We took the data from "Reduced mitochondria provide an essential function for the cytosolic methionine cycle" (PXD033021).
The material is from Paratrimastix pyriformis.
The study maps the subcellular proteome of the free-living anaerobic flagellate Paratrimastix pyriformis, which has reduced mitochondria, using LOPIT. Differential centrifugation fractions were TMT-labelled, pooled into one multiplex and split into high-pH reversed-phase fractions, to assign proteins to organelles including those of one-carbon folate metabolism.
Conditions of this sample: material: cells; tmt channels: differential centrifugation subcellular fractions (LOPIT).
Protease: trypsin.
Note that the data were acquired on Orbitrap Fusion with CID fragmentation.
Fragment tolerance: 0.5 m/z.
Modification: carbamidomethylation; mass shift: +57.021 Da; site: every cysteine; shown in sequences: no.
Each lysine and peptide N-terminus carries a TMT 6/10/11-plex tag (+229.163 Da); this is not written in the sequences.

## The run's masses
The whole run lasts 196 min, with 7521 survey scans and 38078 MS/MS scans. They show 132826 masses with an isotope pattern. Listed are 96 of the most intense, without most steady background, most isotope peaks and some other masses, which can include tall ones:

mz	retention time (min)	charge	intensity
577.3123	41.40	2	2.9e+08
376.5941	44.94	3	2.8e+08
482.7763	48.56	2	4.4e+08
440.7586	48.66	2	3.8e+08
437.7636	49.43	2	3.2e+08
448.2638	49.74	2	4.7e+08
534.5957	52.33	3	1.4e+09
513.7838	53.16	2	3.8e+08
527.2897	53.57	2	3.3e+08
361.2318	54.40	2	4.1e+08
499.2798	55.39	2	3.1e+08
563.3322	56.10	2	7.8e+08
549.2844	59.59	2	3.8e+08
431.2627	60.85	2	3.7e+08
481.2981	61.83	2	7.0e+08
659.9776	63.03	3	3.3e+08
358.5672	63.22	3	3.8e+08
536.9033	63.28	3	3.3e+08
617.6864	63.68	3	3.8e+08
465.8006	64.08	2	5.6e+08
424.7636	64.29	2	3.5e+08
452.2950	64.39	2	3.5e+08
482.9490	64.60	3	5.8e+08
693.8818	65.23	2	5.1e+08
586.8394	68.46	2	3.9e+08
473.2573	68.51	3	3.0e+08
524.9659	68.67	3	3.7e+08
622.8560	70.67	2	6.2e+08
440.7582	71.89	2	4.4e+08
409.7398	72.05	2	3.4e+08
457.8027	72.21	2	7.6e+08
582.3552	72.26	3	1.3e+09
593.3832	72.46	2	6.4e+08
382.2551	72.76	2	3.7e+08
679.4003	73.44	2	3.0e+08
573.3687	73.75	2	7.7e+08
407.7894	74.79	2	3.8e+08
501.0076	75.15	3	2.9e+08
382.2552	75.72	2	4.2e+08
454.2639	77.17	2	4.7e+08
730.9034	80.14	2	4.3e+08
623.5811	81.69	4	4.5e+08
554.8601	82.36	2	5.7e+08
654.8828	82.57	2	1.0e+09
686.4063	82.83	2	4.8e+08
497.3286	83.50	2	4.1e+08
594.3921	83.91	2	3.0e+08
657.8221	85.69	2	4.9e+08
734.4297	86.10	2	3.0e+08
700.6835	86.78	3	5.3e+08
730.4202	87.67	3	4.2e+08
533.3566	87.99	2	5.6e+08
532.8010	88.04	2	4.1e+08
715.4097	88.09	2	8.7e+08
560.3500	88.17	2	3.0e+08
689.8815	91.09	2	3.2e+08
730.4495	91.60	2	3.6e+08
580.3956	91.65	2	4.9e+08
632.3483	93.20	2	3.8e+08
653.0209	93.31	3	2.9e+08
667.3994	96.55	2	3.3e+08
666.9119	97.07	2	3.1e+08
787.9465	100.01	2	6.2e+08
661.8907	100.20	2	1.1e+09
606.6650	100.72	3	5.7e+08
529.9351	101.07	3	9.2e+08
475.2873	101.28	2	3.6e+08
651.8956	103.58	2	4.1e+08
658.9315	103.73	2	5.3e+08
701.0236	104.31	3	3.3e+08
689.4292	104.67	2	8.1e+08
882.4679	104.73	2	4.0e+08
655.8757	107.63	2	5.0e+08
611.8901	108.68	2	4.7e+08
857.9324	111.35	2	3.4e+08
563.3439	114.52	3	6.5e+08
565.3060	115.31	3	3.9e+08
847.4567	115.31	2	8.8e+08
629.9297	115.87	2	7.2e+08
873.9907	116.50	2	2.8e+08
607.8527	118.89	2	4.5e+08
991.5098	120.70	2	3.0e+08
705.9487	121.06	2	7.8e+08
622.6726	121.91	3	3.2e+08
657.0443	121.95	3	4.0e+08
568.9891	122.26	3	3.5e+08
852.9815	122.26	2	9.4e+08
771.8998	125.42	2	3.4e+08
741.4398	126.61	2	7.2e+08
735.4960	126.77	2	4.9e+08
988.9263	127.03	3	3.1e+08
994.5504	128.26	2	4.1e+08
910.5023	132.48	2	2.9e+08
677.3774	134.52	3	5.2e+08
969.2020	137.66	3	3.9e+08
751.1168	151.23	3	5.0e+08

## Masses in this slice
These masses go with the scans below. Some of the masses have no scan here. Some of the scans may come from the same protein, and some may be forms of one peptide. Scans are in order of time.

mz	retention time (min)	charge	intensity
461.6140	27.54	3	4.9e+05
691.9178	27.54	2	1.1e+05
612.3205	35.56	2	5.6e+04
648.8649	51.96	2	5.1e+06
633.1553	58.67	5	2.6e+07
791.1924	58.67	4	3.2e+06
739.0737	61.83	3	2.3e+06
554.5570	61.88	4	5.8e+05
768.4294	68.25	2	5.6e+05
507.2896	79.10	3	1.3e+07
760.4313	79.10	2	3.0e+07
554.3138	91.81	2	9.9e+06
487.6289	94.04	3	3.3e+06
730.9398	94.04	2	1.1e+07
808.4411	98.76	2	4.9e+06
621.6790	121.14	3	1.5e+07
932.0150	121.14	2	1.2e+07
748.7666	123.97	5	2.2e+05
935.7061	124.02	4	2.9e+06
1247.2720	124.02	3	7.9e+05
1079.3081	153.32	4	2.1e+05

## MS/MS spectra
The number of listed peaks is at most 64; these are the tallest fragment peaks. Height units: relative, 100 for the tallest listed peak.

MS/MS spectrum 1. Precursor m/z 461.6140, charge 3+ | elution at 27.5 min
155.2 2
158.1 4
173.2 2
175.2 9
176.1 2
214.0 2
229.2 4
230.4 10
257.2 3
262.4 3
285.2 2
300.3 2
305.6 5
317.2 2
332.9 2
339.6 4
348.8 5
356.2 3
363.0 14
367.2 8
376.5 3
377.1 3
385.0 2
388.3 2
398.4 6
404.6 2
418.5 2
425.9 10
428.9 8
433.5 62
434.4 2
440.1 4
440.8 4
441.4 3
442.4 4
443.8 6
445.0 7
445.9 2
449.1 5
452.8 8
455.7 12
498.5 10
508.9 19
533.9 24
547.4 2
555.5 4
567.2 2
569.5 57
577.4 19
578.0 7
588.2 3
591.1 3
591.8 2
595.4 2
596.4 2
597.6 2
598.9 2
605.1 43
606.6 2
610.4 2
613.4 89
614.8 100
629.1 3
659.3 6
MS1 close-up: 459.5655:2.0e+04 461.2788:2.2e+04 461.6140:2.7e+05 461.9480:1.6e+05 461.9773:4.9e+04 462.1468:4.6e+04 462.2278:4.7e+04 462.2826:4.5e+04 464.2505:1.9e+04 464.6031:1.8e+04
Proposed peptide: HKAEAAAAR
Certainty: high, 99%
Matched peaks: 175.2 y1 | 230.4 y5 2+ | 363.0 b2 2+ | 367.2 b1 | 455.7 precursor-H2O 3+ | 498.5 b5 2+ | 508.9 y8 2+ | 533.9 b6 2+ | 569.5 b7 2+ | 588.2 y6 | 605.1 b8 2+ | 659.3 y7

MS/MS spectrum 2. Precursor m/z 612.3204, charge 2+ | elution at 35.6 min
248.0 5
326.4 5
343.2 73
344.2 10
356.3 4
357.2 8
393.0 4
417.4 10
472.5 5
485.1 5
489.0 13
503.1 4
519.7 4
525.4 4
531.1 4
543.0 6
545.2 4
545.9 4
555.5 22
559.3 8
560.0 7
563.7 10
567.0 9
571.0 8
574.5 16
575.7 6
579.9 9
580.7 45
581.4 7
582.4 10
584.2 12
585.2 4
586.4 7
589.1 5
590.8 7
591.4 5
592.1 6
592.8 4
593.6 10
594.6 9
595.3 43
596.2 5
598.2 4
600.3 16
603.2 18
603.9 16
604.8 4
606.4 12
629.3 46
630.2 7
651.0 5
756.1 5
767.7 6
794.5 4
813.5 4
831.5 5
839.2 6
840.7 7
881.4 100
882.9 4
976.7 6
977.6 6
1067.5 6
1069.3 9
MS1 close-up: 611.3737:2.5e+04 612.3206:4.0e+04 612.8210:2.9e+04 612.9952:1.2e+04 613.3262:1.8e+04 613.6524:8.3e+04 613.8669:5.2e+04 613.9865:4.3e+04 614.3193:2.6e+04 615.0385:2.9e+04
Proposed peptide: NIGDHDPAR
Certainty: fairly high, 90%
Matched peaks: 343.2 y3 | 344.2 b1 | 595.3 y5 | 596.2 y5 M+1 | 603.2 precursor-H2O 2+ | 629.3 b4 | 630.2 b4 M+1 | 881.4 b6

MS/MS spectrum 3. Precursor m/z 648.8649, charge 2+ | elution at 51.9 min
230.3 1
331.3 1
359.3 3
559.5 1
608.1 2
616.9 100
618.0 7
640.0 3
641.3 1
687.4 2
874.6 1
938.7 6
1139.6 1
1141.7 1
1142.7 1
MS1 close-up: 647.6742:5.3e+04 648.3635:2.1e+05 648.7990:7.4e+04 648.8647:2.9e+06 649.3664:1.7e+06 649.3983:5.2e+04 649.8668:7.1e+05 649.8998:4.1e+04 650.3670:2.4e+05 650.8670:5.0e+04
Proposed peptide: ESLQSM[Oxidation]K
Certainty: fairly high, 90%
Matched peaks: 331.3 a1 | 359.3 b1 | 559.5 b3 | 640.0 precursor-H2O 2+ | 687.4 b4 | 938.7 y6

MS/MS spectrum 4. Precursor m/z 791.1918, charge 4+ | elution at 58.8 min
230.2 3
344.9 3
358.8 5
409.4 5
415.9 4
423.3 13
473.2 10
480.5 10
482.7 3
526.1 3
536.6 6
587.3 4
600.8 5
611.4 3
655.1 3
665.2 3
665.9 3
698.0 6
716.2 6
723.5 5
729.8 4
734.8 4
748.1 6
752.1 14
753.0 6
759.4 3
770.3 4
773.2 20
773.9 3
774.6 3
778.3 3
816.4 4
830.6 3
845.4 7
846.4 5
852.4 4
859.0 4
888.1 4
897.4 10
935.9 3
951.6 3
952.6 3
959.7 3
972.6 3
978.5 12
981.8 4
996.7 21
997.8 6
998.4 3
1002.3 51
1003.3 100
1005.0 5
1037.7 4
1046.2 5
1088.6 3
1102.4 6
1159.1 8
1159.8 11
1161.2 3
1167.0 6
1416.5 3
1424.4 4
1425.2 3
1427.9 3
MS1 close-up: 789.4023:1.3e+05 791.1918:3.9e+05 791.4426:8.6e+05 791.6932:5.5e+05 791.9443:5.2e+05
Proposed peptide: KEEPEEEEEEKEEKPK
Certainty: high, 99%
Matched peaks: 423.3 b3 2+ | 473.2 y2 | 480.5 y4 2+ | 587.3 b1 | 600.8 b6 2+ | 716.2 b2 | 729.8 b8 2+ | 773.2 y13 3+ | 830.6 y3 | 845.4 b3 | 852.4 y8 2+ | 897.4 b14 3+ | 1046.2 y11 2+ | 1088.6 y5 | 1159.1 y13 2+

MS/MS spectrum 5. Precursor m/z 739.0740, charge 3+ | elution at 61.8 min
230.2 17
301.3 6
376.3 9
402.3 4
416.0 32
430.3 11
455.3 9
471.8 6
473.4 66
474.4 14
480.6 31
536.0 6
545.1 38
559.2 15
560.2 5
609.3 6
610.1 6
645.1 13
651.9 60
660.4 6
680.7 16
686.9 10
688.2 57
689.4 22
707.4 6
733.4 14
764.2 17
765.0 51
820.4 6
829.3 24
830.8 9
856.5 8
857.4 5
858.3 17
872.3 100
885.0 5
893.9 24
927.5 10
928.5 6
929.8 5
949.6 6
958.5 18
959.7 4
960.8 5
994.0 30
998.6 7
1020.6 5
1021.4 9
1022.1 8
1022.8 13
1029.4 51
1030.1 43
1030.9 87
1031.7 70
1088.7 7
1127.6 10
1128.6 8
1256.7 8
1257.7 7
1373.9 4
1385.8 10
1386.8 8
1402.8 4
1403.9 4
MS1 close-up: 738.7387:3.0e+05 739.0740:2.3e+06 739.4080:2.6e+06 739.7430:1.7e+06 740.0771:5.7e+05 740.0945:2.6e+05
Proposed peptide: AEEEPAAAEEEKPK
Certainty: high, 99%
Matched peaks: 301.3 b1 | 376.3 y1 | 402.3 a2 | 416.0 y3 2+ | 430.3 b2 or y7 3+ | 455.3 b7-H2O 2+ or y2-H2O | 473.4 y2 | 474.4 y2 M+1 | 480.6 y4 2+ | 545.1 y5 2+ | 559.2 b3 | 560.2 b3 M+1 | 609.3 y6 2+ | 645.1 y7 2+ | 660.4 a4 | 680.7 y8 2+ | 688.2 b4 | 733.4 precursor-H2O 3+ | 764.2 y10 2+ | 829.3 y11 2+ | 830.8 y3 | 856.5 b6 | 857.4 b6 M+1 | 872.3 b12 2+ | 893.9 y12 2+ | 927.5 b7 | 928.5 b7 M+1 | 958.5 y13 2+ | 998.6 b8 | 1088.7 y5 | 1127.6 b9 | 1128.6 b9 M+1 | 1256.7 b10 | 1257.7 b10 M+1 | 1385.8 b11 | 1386.8 b11 M+1

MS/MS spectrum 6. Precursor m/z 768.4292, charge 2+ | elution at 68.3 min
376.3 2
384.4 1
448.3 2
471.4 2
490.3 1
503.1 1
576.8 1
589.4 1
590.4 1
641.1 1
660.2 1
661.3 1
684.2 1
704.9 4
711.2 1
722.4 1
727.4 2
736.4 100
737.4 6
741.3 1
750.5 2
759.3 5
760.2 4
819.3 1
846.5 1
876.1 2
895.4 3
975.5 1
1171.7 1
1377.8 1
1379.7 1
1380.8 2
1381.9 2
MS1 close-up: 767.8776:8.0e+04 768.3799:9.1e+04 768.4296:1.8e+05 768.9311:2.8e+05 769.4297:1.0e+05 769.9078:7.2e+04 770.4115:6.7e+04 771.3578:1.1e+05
Proposed peptide: AM[Oxidation]IEEQVNK
Certainty: fairly high, 90%
Matched peaks: 490.3 y2 | 589.4 y3 | 759.3 precursor-H2O 2+

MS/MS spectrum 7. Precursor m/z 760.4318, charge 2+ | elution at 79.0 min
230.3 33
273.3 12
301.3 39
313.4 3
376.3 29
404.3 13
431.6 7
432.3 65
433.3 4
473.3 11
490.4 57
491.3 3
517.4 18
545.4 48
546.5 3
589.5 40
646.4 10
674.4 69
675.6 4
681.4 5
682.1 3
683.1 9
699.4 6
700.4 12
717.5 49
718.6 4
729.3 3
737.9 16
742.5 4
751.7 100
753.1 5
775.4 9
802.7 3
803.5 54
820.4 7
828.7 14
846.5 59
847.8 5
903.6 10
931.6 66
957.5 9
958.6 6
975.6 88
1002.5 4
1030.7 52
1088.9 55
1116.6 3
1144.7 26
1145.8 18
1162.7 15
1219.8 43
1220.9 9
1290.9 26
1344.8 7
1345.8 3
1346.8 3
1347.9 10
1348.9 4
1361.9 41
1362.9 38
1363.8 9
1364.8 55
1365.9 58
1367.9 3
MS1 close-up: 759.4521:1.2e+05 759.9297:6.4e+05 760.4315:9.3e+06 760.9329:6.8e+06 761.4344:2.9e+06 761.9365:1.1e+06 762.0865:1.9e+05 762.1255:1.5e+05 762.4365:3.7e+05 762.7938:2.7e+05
Proposed peptide: AMIEEQVNK
Certainty: high, 99%
Matched peaks: 273.3 a1 | 301.3 b1 | 376.3 y1 | 404.3 a2 | 432.3 b2 | 433.3 b2 M+1 | 473.3 y2-NH3 | 490.4 y2 | 491.3 y2 M+1 | 517.4 a3 | 545.4 b3 | 546.5 b3 M+1 | 589.5 y3 | 674.4 b4 | 700.4 y4-NH3 | 717.5 y4 | 718.6 y4 M+1 | 751.7 precursor-H2O 2+ | 803.5 b5 | 846.5 y5 | 903.6 a6 | 931.6 b6 | 957.5 y6-H2O | 975.6 y6 | 1030.7 b7 | 1088.9 y7 | 1116.6 a8 | 1144.7 b8 | 1145.8 b8 M+1 | 1219.8 y8 | 1220.9 y8 M+1

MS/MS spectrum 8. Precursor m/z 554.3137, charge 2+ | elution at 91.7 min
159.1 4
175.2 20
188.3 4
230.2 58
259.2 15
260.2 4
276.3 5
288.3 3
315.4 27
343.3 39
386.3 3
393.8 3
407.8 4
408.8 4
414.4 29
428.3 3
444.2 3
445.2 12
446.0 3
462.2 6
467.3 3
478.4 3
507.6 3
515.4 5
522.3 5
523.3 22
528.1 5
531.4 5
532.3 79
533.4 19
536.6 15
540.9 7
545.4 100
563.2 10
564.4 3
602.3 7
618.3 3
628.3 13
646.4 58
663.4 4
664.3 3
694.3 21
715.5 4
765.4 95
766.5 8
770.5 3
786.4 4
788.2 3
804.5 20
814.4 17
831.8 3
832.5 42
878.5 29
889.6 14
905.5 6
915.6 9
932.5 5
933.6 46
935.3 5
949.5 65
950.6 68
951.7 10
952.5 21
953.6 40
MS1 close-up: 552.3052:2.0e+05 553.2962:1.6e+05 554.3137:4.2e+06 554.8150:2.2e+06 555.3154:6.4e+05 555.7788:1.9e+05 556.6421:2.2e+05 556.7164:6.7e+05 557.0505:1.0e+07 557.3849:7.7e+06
Proposed peptide: IAMTWTR
Certainty: high, 99%
Matched peaks: 159.1 imm. W | 175.2 y1 | 259.2 y2-NH3 | 276.3 y2 | 315.4 a1 | 343.3 b1 | 386.3 a2 | 414.4 b2 | 444.2 y3-H2O | 445.2 y3-NH3 | 446.0 y3-NH3 M+1 | 462.2 y3 | 563.2 y4 | 564.4 y4 M+1 | 628.3 b4-H2O | 646.4 b4 | 694.3 y5 | 765.4 y6 | 766.5 y6 M+1 | 804.5 a5 | 814.4 b5-H2O | 832.5 b5 | 905.5 a6 | 915.6 b6-H2O | 933.6 b6

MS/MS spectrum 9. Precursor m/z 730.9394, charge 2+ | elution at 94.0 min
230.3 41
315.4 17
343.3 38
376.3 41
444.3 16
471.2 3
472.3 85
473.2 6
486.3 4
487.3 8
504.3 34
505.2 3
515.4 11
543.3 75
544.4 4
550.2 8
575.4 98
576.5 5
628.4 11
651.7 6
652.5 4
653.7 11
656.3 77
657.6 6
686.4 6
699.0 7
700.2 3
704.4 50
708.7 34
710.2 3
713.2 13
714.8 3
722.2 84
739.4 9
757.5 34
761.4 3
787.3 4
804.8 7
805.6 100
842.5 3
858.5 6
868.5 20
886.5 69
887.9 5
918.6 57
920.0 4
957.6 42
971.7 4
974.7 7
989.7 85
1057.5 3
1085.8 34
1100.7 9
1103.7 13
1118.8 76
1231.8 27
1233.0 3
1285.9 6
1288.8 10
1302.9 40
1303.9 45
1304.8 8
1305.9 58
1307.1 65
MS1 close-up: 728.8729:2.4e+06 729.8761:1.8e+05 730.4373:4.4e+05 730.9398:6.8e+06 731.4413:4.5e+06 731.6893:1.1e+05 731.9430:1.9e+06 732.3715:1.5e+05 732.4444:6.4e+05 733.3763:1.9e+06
Proposed peptide: LEALTEAQK
Certainty: high, 99%
Matched peaks: 315.4 a1 | 343.3 b1 | 376.3 y1 | 444.3 a2 | 472.3 b2 | 473.2 b2 M+1 | 487.3 y2-NH3 | 504.3 y2 | 505.2 y2 M+1 | 515.4 a3 | 543.3 b3 | 544.4 b3 M+1 | 575.4 y3 | 576.5 y3 M+1 | 628.4 a4 | 656.3 b4 | 686.4 y4-H2O | 704.4 y4 | 722.2 precursor-H2O 2+ | 739.4 b5-H2O | 757.5 b5 | 805.6 y5 | 858.5 a6 | 868.5 b6-H2O | 886.5 b6 | 918.6 y6 | 957.6 b7 | 971.7 y7-H2O | 989.7 y7 | 1100.7 y8-H2O | 1118.8 y8

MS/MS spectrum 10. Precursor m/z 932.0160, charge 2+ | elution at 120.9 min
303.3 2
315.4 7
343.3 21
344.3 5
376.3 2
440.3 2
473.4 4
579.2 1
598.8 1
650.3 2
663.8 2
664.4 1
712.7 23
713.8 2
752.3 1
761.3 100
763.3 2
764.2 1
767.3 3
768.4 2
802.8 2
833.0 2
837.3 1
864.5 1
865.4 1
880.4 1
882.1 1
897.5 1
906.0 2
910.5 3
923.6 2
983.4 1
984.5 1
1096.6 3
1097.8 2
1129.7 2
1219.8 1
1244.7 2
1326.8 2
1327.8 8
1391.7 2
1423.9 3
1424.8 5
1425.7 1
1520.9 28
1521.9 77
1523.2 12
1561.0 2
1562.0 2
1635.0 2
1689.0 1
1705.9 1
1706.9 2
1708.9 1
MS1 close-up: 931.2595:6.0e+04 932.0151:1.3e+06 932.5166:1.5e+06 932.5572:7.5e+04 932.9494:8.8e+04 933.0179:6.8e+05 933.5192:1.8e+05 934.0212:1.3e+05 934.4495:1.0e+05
Proposed peptide: LPPPTTYTLAFEQR
Certainty: high, 99%
Matched peaks: 303.3 y2 | 315.4 a1 | 343.3 b1 | 650.3 y5 | 712.7 y12 2+ | 761.3 y13 2+ | 763.3 y6 | 764.2 y6 M+1 | 1326.8 y11 | 1423.9 y12 | 1520.9 y13

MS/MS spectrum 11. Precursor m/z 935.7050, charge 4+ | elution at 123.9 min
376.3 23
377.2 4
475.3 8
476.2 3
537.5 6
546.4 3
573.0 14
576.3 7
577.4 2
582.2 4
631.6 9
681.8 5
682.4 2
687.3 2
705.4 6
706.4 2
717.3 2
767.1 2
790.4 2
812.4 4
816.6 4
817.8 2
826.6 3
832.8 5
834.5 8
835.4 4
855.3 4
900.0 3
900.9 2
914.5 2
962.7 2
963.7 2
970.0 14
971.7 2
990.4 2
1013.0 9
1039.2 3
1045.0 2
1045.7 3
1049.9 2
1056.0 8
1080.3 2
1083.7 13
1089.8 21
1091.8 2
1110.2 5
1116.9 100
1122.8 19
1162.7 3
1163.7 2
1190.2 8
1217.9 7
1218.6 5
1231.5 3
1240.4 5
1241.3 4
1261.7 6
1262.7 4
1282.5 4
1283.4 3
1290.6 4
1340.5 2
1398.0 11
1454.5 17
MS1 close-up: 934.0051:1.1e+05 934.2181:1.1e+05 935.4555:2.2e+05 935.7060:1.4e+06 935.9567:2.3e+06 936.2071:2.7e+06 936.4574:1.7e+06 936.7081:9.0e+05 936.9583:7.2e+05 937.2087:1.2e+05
Proposed peptide: TASGEDAETAVTCEFDYKEDDIEETVK
Certainty: high, 99%
Matched peaks: 376.3 y1 | 377.2 y1 M+1 | 475.3 y2 | 476.2 y2 M+1 | 576.3 y3 | 577.4 y3 M+1 | 631.6 b11 2+ | 705.4 y4 | 706.4 y4 M+1 | 790.4 b6 | 834.5 y5 | 835.4 y5 M+1 | 900.0 b15 2+ | 971.7 y12 2+ | 990.4 b8 | 1261.7 b11 | 1262.7 b11 M+1

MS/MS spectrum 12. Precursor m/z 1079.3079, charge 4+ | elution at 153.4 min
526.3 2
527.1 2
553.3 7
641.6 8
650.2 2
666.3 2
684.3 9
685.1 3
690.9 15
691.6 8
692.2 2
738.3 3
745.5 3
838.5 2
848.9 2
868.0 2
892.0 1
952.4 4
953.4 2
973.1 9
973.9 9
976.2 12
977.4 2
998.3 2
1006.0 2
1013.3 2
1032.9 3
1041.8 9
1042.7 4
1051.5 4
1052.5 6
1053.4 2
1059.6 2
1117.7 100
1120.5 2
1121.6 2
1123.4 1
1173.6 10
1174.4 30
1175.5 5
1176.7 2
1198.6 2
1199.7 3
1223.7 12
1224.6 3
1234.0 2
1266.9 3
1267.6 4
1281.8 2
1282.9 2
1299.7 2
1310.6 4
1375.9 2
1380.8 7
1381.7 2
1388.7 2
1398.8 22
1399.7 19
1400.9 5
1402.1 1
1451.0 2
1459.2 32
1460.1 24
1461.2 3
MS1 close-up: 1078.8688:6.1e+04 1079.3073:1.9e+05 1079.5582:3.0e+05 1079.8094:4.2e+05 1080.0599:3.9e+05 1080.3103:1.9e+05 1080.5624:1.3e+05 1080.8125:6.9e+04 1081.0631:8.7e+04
Proposed peptide: EYTDVDVFTVPAESSVLPPGVTLNTEHQDLITPVM[Oxidation]VR
Certainty: fairly high, 90%
Matched peaks: 738.3 b4 | 952.4 b6 | 953.4 b6 M+1 | 973.1 y27 3+ | 1041.8 b17 2+ or y9-H2O | 1051.5 b7 | 1173.6 y21 2+ | 1266.9 y23 2+ | 1398.8 b10 | 1399.7 b10 M+1 | 1459.2 y27 2+

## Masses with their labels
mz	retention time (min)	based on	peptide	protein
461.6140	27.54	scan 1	HKAEAAAAR	Alpha/beta-glucosidase agdc (A0ABQ8UG69)
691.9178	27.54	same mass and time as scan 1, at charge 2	HKAEAAAAR	Alpha/beta-glucosidase agdc (A0ABQ8UG69)
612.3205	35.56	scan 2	NIGDHDPAR	Alpha/beta-glucosidase agdc (A0ABQ8UG69)
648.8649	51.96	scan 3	ESLQSM[Oxidation]K	Alpha/beta-glucosidase agdc (A0ABQ8UG69)
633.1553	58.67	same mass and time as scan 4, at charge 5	KEEPEEEEEEKEEKPK	Alpha/beta-glucosidase agdc (A0ABQ8UG69)
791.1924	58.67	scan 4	KEEPEEEEEEKEEKPK	Alpha/beta-glucosidase agdc (A0ABQ8UG69)
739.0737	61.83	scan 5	AEEEPAAAEEEKPK	Alpha/beta-glucosidase agdc (A0ABQ8UG69)
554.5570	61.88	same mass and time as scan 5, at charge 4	AEEEPAAAEEEKPK	Alpha/beta-glucosidase agdc (A0ABQ8UG69)
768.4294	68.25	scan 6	AM[Oxidation]IEEQVNK	Alpha/beta-glucosidase agdc (A0ABQ8UG69)
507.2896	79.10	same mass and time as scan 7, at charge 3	AMIEEQVNK	Alpha/beta-glucosidase agdc (A0ABQ8UG69)
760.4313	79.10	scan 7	AMIEEQVNK	Alpha/beta-glucosidase agdc (A0ABQ8UG69)
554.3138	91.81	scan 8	IAMTWTR	Coiled-coil domain-containing protein 47 (A0ABQ8UEV3)
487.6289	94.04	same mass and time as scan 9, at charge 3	LEALTEAQK	Alpha/beta-glucosidase agdc (A0ABQ8UG69)
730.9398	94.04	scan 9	LEALTEAQK	Alpha/beta-glucosidase agdc (A0ABQ8UG69)
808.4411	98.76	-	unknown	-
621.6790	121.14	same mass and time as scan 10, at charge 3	LPPPTTYTLAFEQR	Alpha/beta-glucosidase agdc (A0ABQ8UG69)
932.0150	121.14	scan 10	LPPPTTYTLAFEQR	Alpha/beta-glucosidase agdc (A0ABQ8UG69)
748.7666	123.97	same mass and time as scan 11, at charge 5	TASGEDAETAVTCEFDYKEDDIEETVK	Alpha/beta-glucosidase agdc (A0ABQ8UG69)
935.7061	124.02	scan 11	TASGEDAETAVTCEFDYKEDDIEETVK	Alpha/beta-glucosidase agdc (A0ABQ8UG69)
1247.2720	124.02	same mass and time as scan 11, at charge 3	TASGEDAETAVTCEFDYKEDDIEETVK	Alpha/beta-glucosidase agdc (A0ABQ8UG69)
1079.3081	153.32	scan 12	EYTDVDVFTVPAESSVLPPGVTLNTEHQDLITPVM[Oxidation]VR	Coiled-coil domain-containing protein 47 (A0ABQ8UEV3)

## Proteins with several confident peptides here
- Scans 1, 2, 3, 4, 5, 6, 7, 9, 10 and 11: 9 peptides of Alpha/beta-glucosidase agdc (PAPYR_7797, A0ABQ8UG69). These scans cover residues 201-223, 273-299, 317-334, 341-356, 470-485 and 559-572 of its 619 residues.
- Scans 8 and 12: 2 peptides of Coiled-coil domain-containing protein 47 (PAPYR_8039, A0ABQ8UEV3). These scans cover residues 71-77 and 175-211 of its 444 residues.